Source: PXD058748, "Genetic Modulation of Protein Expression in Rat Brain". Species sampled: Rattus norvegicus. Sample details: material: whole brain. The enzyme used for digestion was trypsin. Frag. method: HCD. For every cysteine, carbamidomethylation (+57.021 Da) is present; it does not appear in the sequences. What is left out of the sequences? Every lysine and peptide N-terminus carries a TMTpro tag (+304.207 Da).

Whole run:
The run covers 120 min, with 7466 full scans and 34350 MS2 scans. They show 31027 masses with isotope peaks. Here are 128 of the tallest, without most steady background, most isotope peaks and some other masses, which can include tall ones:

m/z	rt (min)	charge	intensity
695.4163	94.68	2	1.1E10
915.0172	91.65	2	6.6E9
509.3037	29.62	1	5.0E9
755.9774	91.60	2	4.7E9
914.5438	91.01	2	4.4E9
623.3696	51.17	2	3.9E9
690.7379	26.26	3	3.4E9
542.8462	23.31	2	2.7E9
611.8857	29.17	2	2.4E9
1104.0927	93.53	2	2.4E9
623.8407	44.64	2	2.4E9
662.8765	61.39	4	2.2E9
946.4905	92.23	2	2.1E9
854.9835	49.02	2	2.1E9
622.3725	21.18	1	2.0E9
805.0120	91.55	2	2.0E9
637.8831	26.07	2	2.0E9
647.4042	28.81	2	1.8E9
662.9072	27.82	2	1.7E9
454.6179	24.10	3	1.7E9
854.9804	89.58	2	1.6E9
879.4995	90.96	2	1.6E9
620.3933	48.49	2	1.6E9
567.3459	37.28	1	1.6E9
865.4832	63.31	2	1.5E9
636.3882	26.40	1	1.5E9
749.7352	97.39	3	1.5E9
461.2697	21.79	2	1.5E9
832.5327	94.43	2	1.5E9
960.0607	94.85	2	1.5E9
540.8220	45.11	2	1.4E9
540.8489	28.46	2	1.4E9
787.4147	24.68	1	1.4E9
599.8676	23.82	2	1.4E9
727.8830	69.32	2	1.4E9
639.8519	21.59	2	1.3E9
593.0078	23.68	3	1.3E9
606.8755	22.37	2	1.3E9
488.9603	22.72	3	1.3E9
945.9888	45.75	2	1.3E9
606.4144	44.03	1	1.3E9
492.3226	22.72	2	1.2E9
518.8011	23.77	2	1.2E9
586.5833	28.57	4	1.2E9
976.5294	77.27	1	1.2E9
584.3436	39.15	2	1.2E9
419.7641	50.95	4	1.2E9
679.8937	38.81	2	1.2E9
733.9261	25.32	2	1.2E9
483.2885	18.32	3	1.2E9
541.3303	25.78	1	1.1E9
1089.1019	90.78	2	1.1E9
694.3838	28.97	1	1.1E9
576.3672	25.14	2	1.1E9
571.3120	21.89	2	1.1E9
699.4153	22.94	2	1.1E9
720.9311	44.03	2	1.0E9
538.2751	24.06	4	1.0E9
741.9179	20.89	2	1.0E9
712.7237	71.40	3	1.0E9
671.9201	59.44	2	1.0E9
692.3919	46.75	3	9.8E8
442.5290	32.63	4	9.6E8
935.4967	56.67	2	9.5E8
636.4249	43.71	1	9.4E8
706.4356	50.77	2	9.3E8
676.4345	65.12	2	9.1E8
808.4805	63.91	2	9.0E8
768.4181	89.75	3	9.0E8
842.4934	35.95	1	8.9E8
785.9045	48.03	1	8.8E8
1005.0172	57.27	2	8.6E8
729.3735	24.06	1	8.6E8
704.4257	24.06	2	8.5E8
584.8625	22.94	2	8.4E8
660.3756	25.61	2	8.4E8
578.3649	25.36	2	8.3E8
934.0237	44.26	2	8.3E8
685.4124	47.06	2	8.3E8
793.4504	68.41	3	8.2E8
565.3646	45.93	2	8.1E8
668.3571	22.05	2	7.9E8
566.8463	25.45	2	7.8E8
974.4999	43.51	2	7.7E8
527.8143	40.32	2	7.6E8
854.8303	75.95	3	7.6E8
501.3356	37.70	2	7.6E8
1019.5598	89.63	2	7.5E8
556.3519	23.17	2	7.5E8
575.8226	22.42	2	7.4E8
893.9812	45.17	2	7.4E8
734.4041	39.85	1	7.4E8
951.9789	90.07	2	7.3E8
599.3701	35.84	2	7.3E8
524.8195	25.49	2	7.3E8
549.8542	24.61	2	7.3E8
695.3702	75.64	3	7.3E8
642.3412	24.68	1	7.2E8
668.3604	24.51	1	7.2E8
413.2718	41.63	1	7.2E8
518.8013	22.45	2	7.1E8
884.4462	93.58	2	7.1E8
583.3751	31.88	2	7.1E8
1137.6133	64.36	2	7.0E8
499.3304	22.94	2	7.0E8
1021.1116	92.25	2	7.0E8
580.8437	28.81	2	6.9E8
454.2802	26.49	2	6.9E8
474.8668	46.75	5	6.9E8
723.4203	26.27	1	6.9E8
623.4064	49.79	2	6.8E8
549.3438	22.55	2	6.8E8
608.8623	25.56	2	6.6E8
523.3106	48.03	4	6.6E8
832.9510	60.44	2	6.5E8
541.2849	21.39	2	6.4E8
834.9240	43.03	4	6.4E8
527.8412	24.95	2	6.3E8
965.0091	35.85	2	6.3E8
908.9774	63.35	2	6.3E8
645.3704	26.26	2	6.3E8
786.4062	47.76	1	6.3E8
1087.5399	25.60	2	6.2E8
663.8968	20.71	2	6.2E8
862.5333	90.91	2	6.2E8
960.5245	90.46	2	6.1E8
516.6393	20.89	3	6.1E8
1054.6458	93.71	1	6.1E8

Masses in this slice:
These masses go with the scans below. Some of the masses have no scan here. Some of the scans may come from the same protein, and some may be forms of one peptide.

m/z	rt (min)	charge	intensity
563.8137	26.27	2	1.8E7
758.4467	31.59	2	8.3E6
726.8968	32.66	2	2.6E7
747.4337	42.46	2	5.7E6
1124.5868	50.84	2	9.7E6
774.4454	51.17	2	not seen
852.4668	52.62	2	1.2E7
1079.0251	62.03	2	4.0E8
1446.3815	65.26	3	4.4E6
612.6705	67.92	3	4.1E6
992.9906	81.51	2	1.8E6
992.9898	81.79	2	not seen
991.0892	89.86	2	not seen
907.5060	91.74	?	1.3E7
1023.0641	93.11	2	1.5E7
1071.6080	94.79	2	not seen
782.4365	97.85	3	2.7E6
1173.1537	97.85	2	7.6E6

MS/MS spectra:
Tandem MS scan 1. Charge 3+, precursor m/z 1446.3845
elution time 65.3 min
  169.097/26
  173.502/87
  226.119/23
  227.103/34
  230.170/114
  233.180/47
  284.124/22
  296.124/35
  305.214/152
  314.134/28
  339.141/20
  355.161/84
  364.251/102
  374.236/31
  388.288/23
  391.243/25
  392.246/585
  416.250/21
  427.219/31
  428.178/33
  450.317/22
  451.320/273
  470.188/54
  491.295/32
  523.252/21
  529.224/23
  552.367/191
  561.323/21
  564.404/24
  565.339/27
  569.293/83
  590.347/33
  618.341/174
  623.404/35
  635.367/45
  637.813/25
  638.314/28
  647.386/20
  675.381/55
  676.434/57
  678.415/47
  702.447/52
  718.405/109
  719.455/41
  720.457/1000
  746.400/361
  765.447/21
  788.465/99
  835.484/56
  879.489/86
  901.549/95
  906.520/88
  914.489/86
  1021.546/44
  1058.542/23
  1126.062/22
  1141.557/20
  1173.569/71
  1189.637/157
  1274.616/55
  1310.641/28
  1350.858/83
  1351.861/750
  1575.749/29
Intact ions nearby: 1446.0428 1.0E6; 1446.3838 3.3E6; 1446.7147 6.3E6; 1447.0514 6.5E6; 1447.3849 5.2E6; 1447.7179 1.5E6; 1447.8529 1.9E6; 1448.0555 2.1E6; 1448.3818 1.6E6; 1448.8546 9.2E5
Peak annotations: {"y1 +K": 451.320, "y2 +T": 552.367, "y3 +A": 623.404, "y4 +P": 720.457, "y5 +D": 835.484, "y6 +A": 906.520, "y7 +D": 1021.546, "y9 +PA": 1189.637, "b1 +S": 392.246, "b3 +PE": 618.341, "b4 +Q": 746.400, "b6 +PA": 914.489, "b8 +GS": 1058.542, "b9 +D": 1173.569, "b10 +T": 1274.616, "b20(2+)": 1126.062, "y4-H2O": 702.447, "y26-NH3(2+)": 1310.641, "a1": 364.251, "a3": 590.347, "a4": 718.405, "PA internal": 169.097, "QP internal": 226.119, "PE internal": 227.103, "DPA internal": 284.124, "DTP-H2O internal": 296.124, "DTP internal": 314.134, "SGHG internal": 339.141, "PEQ internal": 355.161, "PSEL internal": 427.219, "PAGSD internal": 428.178, "PADAD internal": 470.188, "PEQPA internal": 523.252, "PAGSDT internal": 529.224, "tag ion": 305.214}
Sequence: SPEQPAGSDTPSELVLSGHGPAAEASGAAGDPADADPATK
Reliability: 90%

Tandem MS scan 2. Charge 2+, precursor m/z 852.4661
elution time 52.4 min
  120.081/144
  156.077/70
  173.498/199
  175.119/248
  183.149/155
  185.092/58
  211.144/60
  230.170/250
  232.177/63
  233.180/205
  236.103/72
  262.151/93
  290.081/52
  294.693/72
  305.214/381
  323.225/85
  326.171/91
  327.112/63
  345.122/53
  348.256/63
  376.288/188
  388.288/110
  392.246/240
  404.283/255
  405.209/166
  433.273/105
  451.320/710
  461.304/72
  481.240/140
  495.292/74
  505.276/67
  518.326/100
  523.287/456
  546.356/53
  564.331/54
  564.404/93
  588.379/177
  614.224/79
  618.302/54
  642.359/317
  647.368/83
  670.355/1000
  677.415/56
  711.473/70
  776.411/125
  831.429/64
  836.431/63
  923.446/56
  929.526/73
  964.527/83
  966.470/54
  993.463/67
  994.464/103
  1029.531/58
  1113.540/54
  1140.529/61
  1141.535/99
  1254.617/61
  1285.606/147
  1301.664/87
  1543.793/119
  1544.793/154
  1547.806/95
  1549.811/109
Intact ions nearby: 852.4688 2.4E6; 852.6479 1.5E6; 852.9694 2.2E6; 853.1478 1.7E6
Peak annotations: {"y1 +K": 451.320, "y2 +I": 564.404, "y3 +F": 711.473, "b1 +V": 404.283, "b2 +N": 518.326, "b3 +E": 647.368, "b4 +E": 776.411, "b6 +GC": 993.463, "b7 +F": 1140.529, "a1": 376.288, "immonium F": 120.081, "tag ion": 305.214}
Sequence: VNEEGCFIK
Reliability: 99%

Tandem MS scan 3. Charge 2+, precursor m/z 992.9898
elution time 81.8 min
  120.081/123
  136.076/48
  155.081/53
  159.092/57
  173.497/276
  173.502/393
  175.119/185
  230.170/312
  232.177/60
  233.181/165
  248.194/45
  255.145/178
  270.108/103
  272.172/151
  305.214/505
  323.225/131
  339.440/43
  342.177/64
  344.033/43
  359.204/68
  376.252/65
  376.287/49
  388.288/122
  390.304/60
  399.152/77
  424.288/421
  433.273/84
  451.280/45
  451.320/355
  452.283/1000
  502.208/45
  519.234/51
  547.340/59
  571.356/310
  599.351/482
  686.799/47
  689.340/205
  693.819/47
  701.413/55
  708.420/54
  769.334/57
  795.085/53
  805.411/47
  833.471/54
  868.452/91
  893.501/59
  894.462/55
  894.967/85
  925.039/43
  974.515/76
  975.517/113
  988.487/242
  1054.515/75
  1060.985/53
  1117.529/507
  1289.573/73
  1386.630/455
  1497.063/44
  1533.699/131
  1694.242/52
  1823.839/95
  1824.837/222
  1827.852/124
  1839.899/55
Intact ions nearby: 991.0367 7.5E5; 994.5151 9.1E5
Peak annotations: {"y1 +R": 175.119, "y2 +P": 272.172, "y3 +S": 359.204, "y4 +C": 519.234, "y6 +AV": 689.340, "y9 +GLE": 988.487, "y10 +E": 1117.529, "y12 +GD": 1289.573, "y13 +P": 1386.630, "y13(2+)": 693.819, "y14 +F": 1533.699, "b1 +F": 452.283, "b2 +F": 599.351, "b5 +PGD": 868.452, "b7 +EG": 1054.515, "y2-NH3": 255.145, "y3-NH3": 342.177, "y4-NH3": 502.208, "a1": 424.288, "a2": 571.356, "PG internal": 155.081, "PGD internal": 270.108, "PGDE internal": 399.152, "immonium F": 120.081, "tag ion": 305.214}
Sequence: FFPGDEGLEAVCSPR
Reliability: 99%

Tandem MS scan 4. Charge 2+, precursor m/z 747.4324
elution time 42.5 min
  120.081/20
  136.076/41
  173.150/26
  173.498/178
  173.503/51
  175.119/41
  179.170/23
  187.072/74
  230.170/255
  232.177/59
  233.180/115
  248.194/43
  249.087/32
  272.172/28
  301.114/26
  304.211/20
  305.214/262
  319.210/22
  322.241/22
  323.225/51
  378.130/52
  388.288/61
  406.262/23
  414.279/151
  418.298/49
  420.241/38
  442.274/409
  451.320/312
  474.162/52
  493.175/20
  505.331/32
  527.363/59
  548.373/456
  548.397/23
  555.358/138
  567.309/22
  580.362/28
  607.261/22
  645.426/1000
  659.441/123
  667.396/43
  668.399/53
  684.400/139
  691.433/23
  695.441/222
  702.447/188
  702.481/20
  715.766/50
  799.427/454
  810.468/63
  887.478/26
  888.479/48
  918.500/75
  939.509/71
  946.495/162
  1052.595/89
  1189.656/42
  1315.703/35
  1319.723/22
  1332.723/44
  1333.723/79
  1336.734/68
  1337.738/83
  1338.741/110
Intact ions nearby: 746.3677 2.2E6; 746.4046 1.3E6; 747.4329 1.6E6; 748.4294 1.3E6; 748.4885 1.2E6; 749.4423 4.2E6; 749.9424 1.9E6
Peak annotations: {"y1 +K": 451.320, "y2 +P": 548.373, "y3 +F": 695.441, "y4 +D": 810.468, "y5 +E": 939.509, "y6 +L": 1052.595, "b1 +H": 442.274, "b2 +L": 555.358, "b3 +E": 684.400, "b4 +D": 799.427, "b5 +F": 946.495, "a1": 414.279, "a2": 527.363, "a5": 918.500, "immonium F": 120.081, "tag ion": 305.214}
Sequence: HLEDFPK
Reliability: 99%

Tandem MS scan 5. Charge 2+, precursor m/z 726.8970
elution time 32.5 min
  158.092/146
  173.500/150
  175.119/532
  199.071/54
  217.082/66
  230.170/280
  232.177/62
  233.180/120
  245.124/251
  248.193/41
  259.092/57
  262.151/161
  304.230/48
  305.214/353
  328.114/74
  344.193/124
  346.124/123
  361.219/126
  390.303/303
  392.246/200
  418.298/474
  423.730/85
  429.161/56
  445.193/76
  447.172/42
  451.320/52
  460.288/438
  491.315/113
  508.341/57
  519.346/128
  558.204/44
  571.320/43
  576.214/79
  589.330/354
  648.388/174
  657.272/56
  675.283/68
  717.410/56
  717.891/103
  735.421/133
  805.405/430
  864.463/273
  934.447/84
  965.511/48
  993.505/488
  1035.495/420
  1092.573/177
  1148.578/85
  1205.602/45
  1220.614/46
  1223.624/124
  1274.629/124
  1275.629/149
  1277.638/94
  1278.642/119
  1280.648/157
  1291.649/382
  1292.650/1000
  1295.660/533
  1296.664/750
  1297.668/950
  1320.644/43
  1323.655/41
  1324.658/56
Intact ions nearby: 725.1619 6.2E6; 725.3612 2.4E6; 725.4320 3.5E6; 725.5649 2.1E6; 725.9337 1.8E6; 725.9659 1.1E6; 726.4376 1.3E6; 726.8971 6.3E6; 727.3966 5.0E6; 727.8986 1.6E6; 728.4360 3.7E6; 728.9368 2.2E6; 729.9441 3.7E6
Peak annotations: {"y1 +R": 175.119, "y2 +S": 262.151, "y3 +V": 361.219, "y4 +V": 460.288, "y5 +E": 589.330, "y7 +SE": 805.405, "y8 +E": 934.447, "y9 +T": 1035.495, "b1 +I": 418.298, "b2 +T": 519.346, "b3 +E": 648.388, "b4 +S": 735.421, "b5 +E": 864.463, "b6 +E": 993.505, "b7 +V": 1092.573, "y1-NH3": 158.092, "y2-NH3": 245.124, "y3-NH3": 344.193, "y5-H2O": 571.320, "b4-H2O": 717.410, "a1": 390.303, "a6": 965.511, "p-H2O(2+)": 717.891, "ES-H2O internal": 199.071, "ES internal": 217.082, "EE internal": 259.092, "ESE-H2O internal": 328.114, "ESE internal": 346.124, "SEEV internal": 445.193, "TESE internal": 447.172, "tag ion": 305.214}
Sequence: ITESEEVVSR
Reliability: 99%

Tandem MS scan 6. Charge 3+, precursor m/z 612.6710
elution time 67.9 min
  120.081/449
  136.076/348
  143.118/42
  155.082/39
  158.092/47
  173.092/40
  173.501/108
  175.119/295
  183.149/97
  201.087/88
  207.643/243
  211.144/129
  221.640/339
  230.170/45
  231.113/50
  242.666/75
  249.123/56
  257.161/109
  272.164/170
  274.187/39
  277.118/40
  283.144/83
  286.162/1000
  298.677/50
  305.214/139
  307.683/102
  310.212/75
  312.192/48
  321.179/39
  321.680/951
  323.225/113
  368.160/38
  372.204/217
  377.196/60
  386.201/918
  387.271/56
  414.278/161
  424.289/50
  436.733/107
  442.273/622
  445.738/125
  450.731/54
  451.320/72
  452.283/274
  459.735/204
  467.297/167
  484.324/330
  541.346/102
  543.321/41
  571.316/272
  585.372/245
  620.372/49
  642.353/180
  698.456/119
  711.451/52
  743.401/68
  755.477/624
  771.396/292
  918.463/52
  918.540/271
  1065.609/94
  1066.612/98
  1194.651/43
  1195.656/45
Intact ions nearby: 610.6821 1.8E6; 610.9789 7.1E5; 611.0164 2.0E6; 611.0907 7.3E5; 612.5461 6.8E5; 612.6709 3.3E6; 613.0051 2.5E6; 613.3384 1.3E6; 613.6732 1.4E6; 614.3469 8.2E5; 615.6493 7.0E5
Peak annotations: {"y1 +R": 175.119, "y2 +V": 274.187, "y3 +L": 387.271, "y4 +P": 484.324, "y4(2+)": 242.666, "y5 +T": 585.372, "y6 +I": 698.456, "y7 +G": 755.477, "y8 +Y": 918.540, "y9 +F": 1065.609, "y10 +E": 1194.651, "b1 +H": 442.273, "b1(2+)": 221.640, "b2 +E": 571.316, "b2(2+)": 286.162, "b3 +A": 642.353, "b3(2+)": 321.680, "b4 +E": 771.396, "b4(2+)": 386.201, "b5 +F": 918.463, "b5(2+)": 459.735, "y1-NH3": 158.092, "y2-NH3": 257.161, "y4-NH3": 467.297, "b4-H2O(2+)": 377.196, "b5-H2O(2+)": 450.731, "a1": 414.278, "a2": 543.321, "a4": 743.401, "EA-CO internal": 173.092, "PL-CO internal": 183.149, "EA internal": 201.087, "PL internal": 211.144, "EF-CO internal": 249.123, "EF internal": 277.118, "PLV internal": 310.212, "ITP internal": 312.192, "FYG internal": 368.160, "immonium F": 120.081, "immonium Y": 136.076, "tag ion": 305.214, "y9 isotope": 1066.612, "y10 isotope": 1195.656}
Sequence: HEAEFYGITPLVR
Reliability: 99%

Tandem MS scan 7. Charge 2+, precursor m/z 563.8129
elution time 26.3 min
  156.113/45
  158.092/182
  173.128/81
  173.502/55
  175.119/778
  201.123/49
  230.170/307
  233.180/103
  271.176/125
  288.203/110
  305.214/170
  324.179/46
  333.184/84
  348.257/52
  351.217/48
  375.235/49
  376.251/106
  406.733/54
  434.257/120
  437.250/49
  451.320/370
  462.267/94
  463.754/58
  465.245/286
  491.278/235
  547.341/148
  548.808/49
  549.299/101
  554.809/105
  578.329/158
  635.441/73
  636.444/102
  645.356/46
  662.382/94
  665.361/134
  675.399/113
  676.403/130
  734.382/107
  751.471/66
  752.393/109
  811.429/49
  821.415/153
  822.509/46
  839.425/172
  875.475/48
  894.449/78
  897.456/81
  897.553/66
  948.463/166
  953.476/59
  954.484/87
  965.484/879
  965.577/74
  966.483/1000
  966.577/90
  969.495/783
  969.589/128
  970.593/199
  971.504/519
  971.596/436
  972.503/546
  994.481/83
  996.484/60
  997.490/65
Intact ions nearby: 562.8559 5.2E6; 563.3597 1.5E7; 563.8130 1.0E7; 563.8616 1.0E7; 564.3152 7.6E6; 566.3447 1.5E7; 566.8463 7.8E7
Peak annotations: {"y1 +R": 175.119, "y2 +L": 288.203, "y3 +S": 375.235, "y4 +S": 462.267, "y5 +S": 549.299, "y6 +L": 662.382, "b1 +C": 465.245, "b2 +L": 578.329, "b3 +S": 665.361, "b4 +S": 752.393, "b5 +S": 839.425, "y1-NH3": 158.092, "y2-NH3": 271.176, "y6-NH3": 645.356, "b4-H2O": 734.382, "b5-H2O": 821.415, "a1": 437.250, "a5": 811.429, "p-H2O(2+)": 554.809, "tag ion": 305.214}
Sequence: CLSSSLR
Reliability: 90%
Could also be: CLSSSIR - 10%
Mass alone cannot separate the I and L versions.

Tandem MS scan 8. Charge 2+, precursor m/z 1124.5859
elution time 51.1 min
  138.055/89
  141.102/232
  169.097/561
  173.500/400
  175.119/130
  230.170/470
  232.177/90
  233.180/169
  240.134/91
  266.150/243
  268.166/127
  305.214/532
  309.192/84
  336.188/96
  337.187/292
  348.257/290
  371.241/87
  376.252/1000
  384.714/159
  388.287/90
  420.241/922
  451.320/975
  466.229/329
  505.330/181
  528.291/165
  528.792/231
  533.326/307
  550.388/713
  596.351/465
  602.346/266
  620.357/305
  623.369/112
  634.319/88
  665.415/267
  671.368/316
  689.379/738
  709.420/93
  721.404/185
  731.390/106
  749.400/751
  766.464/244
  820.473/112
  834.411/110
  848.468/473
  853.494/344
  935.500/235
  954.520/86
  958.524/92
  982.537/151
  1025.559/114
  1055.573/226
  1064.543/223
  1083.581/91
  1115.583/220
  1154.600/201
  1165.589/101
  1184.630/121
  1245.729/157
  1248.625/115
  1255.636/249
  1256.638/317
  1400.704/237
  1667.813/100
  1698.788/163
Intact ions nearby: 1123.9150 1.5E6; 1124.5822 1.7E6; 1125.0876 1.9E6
Peak annotations: {"y1 +K": 451.320, "y2 +V": 550.388, "y3 +D": 665.415, "y4 +T": 766.464, "y5 +S": 853.494, "y6 +E": 982.537, "y7 +T": 1083.581, "y8 +T": 1184.630, "y10 +SE": 1400.704, "b1 +D": 420.241, "b2 +L": 533.326, "b3 +S": 620.357, "b4 +E": 749.400, "b5 +V": 848.468, "b6 +S": 935.500, "b7 +E": 1064.543, "b8 +T": 1165.589, "b13": 1698.788, "b3-H2O": 602.346, "b4-H2O": 731.390, "b9-H2O": 1248.625, "a2": 505.330, "a4": 721.404, "a5": 820.473, "p-H2O(2+)": 1115.583, "tag ion": 305.214}
Sequence: DLSEVSETTESTDVK
Reliability: 99%

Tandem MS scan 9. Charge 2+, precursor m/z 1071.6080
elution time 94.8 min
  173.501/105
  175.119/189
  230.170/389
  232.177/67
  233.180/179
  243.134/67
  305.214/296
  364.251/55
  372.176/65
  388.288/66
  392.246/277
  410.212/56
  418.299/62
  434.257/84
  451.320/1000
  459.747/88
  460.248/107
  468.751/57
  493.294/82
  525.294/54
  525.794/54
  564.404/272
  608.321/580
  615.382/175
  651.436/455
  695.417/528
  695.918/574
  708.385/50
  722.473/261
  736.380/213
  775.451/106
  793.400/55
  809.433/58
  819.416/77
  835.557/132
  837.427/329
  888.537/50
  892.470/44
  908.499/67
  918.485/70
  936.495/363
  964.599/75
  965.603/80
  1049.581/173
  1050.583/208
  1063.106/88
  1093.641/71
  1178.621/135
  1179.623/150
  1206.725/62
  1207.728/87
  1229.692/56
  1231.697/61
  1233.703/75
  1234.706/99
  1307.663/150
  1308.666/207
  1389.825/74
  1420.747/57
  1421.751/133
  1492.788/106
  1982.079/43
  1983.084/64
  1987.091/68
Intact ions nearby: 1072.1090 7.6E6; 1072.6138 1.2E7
Peak annotations: {"y1 +K": 451.320, "y2 +I": 564.404, "y3 +S": 651.436, "y4 +A": 722.473, "y5 +L": 835.557, "y6 +E": 964.599, "y7 +E": 1093.641, "y8 +L": 1206.725, "b1 +S": 392.246, "b2 +T": 493.294, "b3 +D": 608.321, "b4 +Q": 736.380, "b5 +T": 837.427, "b6 +V": 936.495, "b7 +L": 1049.581, "b8 +E": 1178.621, "b9 +E": 1307.663, "b10 +L": 1420.747, "y10-NH3": 1389.825, "y10-NH3(2+)": 695.417, "b5-H2O": 819.416, "b6-H2O": 918.485, "a1": 364.251, "a4": 708.385, "a5": 809.433, "a6": 908.499, "p-NH3(2+)": 1063.106, "LE internal": 243.134, "LEE internal": 372.176, "tag ion": 305.214, "y10-NH3(2+) isotope": 695.918, "y6 isotope": 965.603, "b7 isotope": 1050.583, "b8 isotope": 1179.623, "y8 isotope": 1207.728, "b9 isotope": 1308.666}
Sequence: STDQTVLEELASIK
Reliability: 99%

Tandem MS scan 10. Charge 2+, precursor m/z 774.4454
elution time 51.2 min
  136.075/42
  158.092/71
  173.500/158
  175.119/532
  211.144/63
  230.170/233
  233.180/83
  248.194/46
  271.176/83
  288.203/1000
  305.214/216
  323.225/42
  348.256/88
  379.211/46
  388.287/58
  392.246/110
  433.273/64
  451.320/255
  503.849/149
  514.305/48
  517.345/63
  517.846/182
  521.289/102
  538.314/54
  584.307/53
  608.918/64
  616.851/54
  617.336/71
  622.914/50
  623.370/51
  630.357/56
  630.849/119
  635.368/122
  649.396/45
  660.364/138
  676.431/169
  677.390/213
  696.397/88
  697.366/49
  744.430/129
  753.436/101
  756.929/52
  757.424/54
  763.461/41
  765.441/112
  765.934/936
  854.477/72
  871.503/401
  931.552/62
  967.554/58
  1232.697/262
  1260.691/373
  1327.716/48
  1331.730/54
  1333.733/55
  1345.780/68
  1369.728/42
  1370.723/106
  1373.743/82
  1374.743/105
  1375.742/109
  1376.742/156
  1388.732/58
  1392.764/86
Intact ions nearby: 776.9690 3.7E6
Peak annotations: {"y1 +R": 175.119, "y2 +I": 288.203, "y8(2+)": 514.305, "b1 +S": 392.246, "b2 +E": 521.289, "b3 +R": 677.390, "b5 +PP": 871.503, "b8 +IFE": 1260.691, "b8(2+)": 630.849, "y1-NH3": 158.092, "y2-NH3": 271.176, "b3-NH3": 660.364, "b5-NH3": 854.477, "b6-NH3": 967.554, "a3": 649.396, "a8": 1232.697, "p-H2O(2+)": 765.441, "p-NH3(2+)": 765.934, "PI internal": 211.144, "PPIFE internal": 584.307, "tag ion": 305.214}
Sequence: SERPPIFEIR
Reliability: 99%

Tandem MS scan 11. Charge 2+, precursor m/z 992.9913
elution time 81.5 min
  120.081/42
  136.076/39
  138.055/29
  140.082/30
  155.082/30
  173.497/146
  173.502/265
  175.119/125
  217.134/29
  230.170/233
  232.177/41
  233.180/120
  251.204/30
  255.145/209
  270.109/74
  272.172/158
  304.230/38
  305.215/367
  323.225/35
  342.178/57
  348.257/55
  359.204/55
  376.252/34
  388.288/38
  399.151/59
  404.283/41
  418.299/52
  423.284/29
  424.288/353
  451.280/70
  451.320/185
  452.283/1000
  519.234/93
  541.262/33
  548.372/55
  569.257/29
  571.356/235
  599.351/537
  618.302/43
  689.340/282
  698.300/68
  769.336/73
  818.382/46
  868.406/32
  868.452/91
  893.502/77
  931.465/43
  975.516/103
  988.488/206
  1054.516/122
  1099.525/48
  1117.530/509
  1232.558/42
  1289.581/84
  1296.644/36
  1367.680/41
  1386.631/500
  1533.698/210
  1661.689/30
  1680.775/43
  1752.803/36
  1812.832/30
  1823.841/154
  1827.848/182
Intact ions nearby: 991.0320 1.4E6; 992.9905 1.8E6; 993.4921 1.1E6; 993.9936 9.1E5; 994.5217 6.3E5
The same precursor as scan 3 and at about the same time. Shared peaks include that scan's y3, y4, y6, y9, y10, y12, y13 and y14.
Peak annotations: {"y1 +R": 175.119, "y2 +P": 272.172, "y3 +S": 359.204, "y4 +C": 519.234, "y5 +V": 618.302, "y6 +A": 689.340, "y7 +E": 818.382, "y8 +L": 931.465, "y9 +G": 988.488, "y10 +E": 1117.530, "y11 +D": 1232.558, "y12 +G": 1289.581, "y13 +P": 1386.631, "y14 +F": 1533.698, "b1 +F": 452.283, "b2 +F": 599.351, "b5 +PGD": 868.452, "b7 +EG": 1054.516, "b9 +LE": 1296.644, "b10 +A": 1367.680, "y2-NH3": 255.145, "y3-NH3": 342.178, "y10-H2O": 1099.525, "a1": 424.288, "a2": 571.356, "PG internal": 155.082, "PGD internal": 270.109, "PGDE internal": 399.151, "PGDEGL internal": 569.257, "immonium F": 120.081, "tag ion": 305.215}
Sequence: FFPGDEGLEAVCSPR
Reliability: 99%

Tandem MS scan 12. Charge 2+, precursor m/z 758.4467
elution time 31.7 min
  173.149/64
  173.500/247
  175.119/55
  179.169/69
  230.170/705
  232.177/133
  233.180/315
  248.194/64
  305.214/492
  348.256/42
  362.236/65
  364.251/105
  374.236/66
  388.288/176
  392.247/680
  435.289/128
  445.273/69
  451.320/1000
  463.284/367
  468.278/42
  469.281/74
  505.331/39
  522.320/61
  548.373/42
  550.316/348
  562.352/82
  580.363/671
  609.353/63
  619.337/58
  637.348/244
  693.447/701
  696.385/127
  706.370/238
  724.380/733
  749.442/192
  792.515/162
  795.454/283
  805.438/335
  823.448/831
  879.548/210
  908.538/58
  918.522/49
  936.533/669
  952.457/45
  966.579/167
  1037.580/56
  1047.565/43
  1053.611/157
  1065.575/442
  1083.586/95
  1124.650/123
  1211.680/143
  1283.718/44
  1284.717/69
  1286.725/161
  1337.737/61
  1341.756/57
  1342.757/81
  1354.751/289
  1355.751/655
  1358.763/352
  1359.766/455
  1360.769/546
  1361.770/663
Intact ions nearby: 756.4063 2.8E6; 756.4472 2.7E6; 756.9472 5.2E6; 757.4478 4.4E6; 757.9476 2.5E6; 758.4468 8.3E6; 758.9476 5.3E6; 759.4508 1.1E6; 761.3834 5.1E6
Peak annotations: {"y1 +K": 451.320, "y2 +E": 580.363, "y3 +I": 693.447, "y4 +V": 792.515, "y5 +S": 879.548, "y6 +S": 966.579, "y7 +S": 1053.611, "y8 +A": 1124.650, "b1 +S": 392.247, "b2 +A": 463.284, "b3 +S": 550.316, "b4 +S": 637.348, "b5 +S": 724.380, "b6 +V": 823.448, "b7 +I": 936.533, "b8 +E": 1065.575, "y2-H2O": 562.352, "b2-H2O": 445.273, "b4-H2O": 619.337, "b5-H2O": 706.370, "b6-H2O": 805.438, "b7-H2O": 918.522, "b8-H2O": 1047.565, "a1": 364.251, "a2": 435.289, "a3": 522.320, "a4": 609.353, "a5": 696.385, "a6": 795.454, "a7": 908.538, "a8": 1037.580, "p-H2O(2+)": 749.442, "tag ion": 305.214}
Sequence: SASSSVIEK
Reliability: 99%

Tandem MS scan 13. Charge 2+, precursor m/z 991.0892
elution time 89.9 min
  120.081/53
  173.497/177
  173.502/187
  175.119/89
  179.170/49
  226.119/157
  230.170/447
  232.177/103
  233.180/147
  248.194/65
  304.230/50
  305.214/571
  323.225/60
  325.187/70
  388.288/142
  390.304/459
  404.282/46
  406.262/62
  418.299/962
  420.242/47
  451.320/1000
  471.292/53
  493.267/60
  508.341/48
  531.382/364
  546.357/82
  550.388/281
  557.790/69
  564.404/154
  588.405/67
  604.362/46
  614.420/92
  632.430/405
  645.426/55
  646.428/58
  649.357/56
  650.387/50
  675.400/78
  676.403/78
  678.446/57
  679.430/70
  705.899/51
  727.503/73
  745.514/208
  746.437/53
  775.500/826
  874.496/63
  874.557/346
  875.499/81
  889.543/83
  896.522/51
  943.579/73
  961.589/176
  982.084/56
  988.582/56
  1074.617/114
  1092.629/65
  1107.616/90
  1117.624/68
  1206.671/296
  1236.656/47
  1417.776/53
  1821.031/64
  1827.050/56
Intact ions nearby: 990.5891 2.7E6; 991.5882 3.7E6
Peak annotations: {"y1 +K": 451.320, "y2 +V": 550.388, "y3 +Q": 678.446, "y4 +P": 775.500, "y5 +N": 889.543, "y7 +SM": 1107.616, "y8 +E": 1236.656, "b1 +I": 418.299, "b2 +L": 531.382, "b3 +T": 632.430, "b4 +L": 745.514, "b5 +E": 874.557, "b6 +S": 961.589, "b7 +M": 1092.629, "b8 +N": 1206.671, "b3-H2O": 614.420, "b4-H2O": 727.503, "b6-H2O": 943.579, "b7-H2O": 1074.617, "a1": 390.304, "p-H2O(2+)": 982.084, "PQ internal": 226.119, "PQV internal": 325.187, "tag ion": 305.214}
Sequence: ILTLESMNPQVK
Reliability: 99%
Likely co-fragmented peptide: LQEAQLELADIK [z=2] - b2 546.357, y2 564.404, b3 675.400, y3 679.430, b4 746.437, b5 874.496

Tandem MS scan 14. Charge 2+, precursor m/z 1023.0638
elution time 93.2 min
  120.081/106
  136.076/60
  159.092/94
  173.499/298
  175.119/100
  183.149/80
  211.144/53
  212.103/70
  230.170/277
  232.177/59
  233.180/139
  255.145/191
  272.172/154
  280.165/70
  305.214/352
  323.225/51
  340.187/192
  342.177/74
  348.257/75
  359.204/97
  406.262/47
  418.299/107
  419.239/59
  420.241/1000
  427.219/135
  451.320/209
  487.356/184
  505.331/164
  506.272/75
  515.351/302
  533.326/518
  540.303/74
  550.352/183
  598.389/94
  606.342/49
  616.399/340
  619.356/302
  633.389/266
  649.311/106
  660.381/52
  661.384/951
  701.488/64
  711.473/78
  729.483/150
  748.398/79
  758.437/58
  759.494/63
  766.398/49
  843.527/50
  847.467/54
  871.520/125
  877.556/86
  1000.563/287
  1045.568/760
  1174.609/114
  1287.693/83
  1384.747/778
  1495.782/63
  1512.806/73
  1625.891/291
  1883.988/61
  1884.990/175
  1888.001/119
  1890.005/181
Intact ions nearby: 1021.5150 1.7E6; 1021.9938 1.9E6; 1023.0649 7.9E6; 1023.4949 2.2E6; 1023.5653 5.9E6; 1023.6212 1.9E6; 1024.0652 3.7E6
Peak annotations: {"y1 +R": 175.119, "y2 +P": 272.172, "y3 +S": 359.204, "y4 +F": 506.272, "y5 +L": 619.356, "y6 +E": 748.398, "y7 +V": 847.467, "y9 +PT": 1045.568, "y10 +E": 1174.609, "y11 +L": 1287.693, "y12 +P": 1384.747, "y13 +Q": 1512.806, "y14 +L": 1625.891, "b1 +D": 420.241, "b2 +L": 533.326, "b3 +Q": 661.384, "b4 +P": 758.437, "b5 +L": 871.520, "b6 +E": 1000.563, "y2-NH3": 255.145, "y3-NH3": 342.177, "y13-NH3": 1495.782, "a2": 505.331, "a3": 633.389, "a5": 843.527, "PL-CO internal": 183.149, "PL internal": 211.144, "PLE internal": 340.187, "EPTV internal": 427.219, "PTVEL internal": 540.303, "immonium F": 120.081, "tag ion": 305.214}
Sequence: DLQPLEPTVELFSPR
Reliability: 99%

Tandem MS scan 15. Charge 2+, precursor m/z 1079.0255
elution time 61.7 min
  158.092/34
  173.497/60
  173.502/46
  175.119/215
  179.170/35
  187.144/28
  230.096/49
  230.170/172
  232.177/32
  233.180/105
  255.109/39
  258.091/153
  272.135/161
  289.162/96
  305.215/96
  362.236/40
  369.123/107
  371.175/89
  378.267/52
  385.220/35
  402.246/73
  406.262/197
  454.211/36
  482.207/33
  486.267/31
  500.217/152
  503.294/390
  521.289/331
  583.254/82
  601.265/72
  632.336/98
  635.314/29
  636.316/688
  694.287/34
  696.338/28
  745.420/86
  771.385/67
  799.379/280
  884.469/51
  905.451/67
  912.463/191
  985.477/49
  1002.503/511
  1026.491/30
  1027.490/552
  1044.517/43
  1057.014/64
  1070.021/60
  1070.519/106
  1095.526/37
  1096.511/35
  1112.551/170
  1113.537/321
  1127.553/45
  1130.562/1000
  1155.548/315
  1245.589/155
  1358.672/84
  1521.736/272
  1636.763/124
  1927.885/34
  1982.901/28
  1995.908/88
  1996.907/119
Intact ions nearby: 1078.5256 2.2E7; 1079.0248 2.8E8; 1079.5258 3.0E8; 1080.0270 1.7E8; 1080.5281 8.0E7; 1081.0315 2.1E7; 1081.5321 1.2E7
Peak annotations: {"y1 +R": 175.119, "y2 +N": 289.162, "y3 +I": 402.246, "y4 +T": 503.294, "y5 +E": 632.336, "y6 +L": 745.420, "y7 +C": 905.451, "y8 +P": 1002.503, "y9 +Q": 1130.562, "y10 +D": 1245.589, "y11 +L": 1358.672, "y12 +Y": 1521.736, "y13 +D": 1636.763, "b1 +T": 406.262, "b2 +D": 521.289, "b3 +D": 636.316, "b4 +Y": 799.379, "b5 +L": 912.463, "b6 +D": 1027.490, "b7 +Q": 1155.548, "y1-NH3": 158.092, "y2-NH3": 272.135, "y3-NH3": 385.220, "y4-NH3": 486.267, "y8-NH3": 985.477, "y9-H2O": 1112.551, "y9-NH3": 1113.537, "a1": 378.267, "a4": 771.385, "a5": 884.469, "a7": 1127.553, "p-H2O(2+)": 1070.021, "p-NH3(2+)": 1070.519, "PC-CO internal": 230.096, "PC internal": 258.091, "PCL internal": 371.175, "PCLE internal": 500.217, "PCLET internal": 601.265, "tag ion": 305.215}
Sequence: TDDYLDQPCLETINR
Reliability: 99%

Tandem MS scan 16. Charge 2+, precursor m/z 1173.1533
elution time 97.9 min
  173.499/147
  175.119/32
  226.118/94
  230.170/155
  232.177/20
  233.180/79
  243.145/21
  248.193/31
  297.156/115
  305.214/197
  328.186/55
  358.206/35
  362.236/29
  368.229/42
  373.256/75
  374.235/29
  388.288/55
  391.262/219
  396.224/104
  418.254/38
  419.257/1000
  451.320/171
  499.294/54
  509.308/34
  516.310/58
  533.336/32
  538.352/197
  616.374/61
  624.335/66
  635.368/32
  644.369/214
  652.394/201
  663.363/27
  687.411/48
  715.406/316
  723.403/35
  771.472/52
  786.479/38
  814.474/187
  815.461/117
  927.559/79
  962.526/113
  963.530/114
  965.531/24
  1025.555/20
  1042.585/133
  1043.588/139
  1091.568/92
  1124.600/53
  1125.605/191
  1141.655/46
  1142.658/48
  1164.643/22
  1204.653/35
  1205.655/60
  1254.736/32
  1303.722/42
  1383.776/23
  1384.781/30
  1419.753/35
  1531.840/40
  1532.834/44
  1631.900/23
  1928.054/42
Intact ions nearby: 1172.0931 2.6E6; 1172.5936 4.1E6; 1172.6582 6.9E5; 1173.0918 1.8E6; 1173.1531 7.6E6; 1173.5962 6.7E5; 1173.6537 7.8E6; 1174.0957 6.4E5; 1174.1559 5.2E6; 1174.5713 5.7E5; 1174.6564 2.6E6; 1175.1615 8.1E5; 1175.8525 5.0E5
Peak annotations: {"y1 +K": 451.320, "y2 +S": 538.352, "y3 +N": 652.394, "y4 +Y": 815.461, "y5 +F": 962.526, "y6 +E": 1091.568, "y7 +L": 1204.653, "y8 +V": 1303.722, "y10 +LD": 1531.840, "b1 +N": 419.257, "b2 +P": 516.310, "b3 +Q": 644.369, "b4 +A": 715.406, "b5 +V": 814.474, "b6 +L": 927.559, "b7 +D": 1042.585, "b8 +V": 1141.655, "b9 +L": 1254.736, "b10 +E": 1383.776, "y3-NH3": 635.368, "b7-NH3": 1025.555, "a1": 391.262, "a3": 616.374, "a4": 687.411, "a5": 786.479, "p-NH3(2+)": 1164.643, "PQ internal": 226.118, "PQA internal": 297.156, "VLD internal": 328.186, "PQAV internal": 396.224, "PQAVL internal": 509.308, "PQAVLD internal": 624.335, "tag ion": 305.214, "y5 isotope": 963.530, "b7 isotope": 1043.588, "b8 isotope": 1142.658, "b10 isotope": 1384.781, "y10 isotope": 1532.834}
Sequence: NPQAVLDVLEFYNSK
Reliability: 99%

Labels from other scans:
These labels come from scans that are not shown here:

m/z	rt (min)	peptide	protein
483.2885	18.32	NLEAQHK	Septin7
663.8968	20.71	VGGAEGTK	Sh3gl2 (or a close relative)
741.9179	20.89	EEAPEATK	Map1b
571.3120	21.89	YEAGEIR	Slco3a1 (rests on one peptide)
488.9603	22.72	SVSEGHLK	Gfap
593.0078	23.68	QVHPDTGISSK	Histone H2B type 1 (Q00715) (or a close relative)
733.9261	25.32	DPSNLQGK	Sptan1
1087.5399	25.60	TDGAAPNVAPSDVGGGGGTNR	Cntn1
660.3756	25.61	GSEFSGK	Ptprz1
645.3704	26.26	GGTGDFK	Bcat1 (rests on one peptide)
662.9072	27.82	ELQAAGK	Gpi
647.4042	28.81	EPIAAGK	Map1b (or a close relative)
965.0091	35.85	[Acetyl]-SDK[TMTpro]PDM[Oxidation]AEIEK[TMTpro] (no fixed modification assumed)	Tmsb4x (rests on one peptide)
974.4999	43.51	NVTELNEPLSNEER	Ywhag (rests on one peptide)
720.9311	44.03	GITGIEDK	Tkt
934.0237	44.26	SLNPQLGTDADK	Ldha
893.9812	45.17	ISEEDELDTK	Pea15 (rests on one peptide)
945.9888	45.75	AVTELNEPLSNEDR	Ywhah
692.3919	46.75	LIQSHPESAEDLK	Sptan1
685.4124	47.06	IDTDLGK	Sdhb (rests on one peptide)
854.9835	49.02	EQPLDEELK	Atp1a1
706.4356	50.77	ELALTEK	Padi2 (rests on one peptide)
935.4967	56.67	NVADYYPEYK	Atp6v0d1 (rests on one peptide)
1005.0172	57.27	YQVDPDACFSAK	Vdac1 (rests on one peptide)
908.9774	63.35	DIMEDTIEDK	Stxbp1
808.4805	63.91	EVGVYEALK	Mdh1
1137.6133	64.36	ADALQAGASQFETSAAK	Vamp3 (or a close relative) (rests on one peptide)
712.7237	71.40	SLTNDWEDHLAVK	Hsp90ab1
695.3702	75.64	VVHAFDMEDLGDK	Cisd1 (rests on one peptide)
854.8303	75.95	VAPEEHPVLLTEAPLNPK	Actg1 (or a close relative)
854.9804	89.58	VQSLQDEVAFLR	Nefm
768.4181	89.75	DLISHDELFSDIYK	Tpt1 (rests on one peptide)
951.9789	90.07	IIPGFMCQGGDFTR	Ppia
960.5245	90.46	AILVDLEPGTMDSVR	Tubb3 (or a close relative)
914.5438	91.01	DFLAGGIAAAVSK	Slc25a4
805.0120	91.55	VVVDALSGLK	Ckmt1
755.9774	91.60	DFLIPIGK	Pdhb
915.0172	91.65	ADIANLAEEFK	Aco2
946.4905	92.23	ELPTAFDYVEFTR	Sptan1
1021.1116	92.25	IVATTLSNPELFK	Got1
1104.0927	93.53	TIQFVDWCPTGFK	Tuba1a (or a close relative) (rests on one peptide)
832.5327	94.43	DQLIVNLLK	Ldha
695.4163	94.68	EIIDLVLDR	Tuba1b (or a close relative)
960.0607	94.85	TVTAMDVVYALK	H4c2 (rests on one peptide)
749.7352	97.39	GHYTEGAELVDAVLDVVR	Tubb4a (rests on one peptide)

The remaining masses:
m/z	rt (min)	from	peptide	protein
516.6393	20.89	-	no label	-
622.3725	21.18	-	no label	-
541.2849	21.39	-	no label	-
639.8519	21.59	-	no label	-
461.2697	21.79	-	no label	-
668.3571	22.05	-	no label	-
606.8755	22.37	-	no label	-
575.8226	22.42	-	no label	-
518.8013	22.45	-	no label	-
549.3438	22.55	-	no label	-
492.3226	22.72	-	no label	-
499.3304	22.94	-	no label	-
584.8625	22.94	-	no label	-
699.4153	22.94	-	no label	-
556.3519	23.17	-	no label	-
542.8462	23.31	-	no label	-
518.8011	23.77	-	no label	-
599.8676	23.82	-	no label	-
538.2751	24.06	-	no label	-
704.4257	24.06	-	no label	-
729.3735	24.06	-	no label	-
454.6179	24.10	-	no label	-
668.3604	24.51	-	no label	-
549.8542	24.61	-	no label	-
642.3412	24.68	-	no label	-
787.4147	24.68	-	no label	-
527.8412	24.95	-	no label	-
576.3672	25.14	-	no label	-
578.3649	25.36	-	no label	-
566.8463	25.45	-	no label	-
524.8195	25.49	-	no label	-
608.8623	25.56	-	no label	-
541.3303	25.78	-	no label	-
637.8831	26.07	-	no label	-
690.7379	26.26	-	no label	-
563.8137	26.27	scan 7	CLSSSLR	Lrp1
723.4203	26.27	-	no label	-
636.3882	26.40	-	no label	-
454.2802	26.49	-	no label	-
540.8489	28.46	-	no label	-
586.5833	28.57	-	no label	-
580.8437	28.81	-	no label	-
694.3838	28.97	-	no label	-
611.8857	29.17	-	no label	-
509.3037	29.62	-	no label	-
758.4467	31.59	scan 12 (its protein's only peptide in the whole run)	SASSSVIEK	Ppp1r12c (rests on one peptide)
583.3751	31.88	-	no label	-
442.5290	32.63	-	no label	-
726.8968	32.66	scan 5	ITESEEVVSR	Lmna
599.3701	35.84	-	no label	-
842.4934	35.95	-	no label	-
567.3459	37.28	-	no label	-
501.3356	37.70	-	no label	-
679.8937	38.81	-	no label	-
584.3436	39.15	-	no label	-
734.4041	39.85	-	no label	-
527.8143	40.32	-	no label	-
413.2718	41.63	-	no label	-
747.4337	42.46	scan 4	HLEDFPK	Mrps31
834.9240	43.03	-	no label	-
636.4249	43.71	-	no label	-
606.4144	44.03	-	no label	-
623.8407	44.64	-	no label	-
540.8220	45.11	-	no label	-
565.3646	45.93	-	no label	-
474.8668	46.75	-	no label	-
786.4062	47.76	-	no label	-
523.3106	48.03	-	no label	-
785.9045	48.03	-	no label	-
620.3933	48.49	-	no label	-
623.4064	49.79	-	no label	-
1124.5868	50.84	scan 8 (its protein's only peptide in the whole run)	DLSEVSETTESTDVK	Naa10 (rests on one peptide)
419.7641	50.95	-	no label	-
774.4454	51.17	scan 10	SERPPIFEIR	Lrp1
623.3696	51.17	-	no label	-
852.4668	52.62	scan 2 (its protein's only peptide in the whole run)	VNEEGCFIK	Tspan6 (rests on one peptide)
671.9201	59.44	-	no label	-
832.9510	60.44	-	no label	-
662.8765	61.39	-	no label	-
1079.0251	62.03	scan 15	TDDYLDQPCLETINR	Gdi1
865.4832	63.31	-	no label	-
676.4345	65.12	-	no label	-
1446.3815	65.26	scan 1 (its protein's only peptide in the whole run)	SPEQPAGSDTPSELVLSGHGPAAEASGAAGDPADADPATK	Akap12 (rests on one peptide)
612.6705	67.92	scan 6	HEAEFYGITPLVR	Kctd3
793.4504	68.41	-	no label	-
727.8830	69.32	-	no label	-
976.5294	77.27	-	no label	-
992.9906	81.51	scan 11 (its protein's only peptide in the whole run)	FFPGDEGLEAVCSPR	Rps6kc1 (rests on one peptide)
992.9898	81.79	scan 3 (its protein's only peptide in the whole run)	FFPGDEGLEAVCSPR	Rps6kc1 (rests on one peptide)
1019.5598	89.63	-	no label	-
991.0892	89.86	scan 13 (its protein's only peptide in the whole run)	ILTLESMNPQVK	Gpt2 (rests on one peptide)
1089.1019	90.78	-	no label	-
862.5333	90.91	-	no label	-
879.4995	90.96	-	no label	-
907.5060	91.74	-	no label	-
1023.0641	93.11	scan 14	DLQPLEPTVELFSPR	Ttbk2
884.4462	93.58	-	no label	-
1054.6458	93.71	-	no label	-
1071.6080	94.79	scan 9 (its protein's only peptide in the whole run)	STDQTVLEELASIK	Ranbp9 (rests on one peptide)
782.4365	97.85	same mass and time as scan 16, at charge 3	NPQAVLDVLEFYNSK	Pak1
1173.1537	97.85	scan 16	NPQAVLDVLEFYNSK	Pak1

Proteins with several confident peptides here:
- Scans 7 and 10: 2 peptides of Prolow-density lipoprotein receptor-related protein 1 (Lrp1, G3V928). These scans cover residues 785-794 and 3755-3761 of its 4545 residues.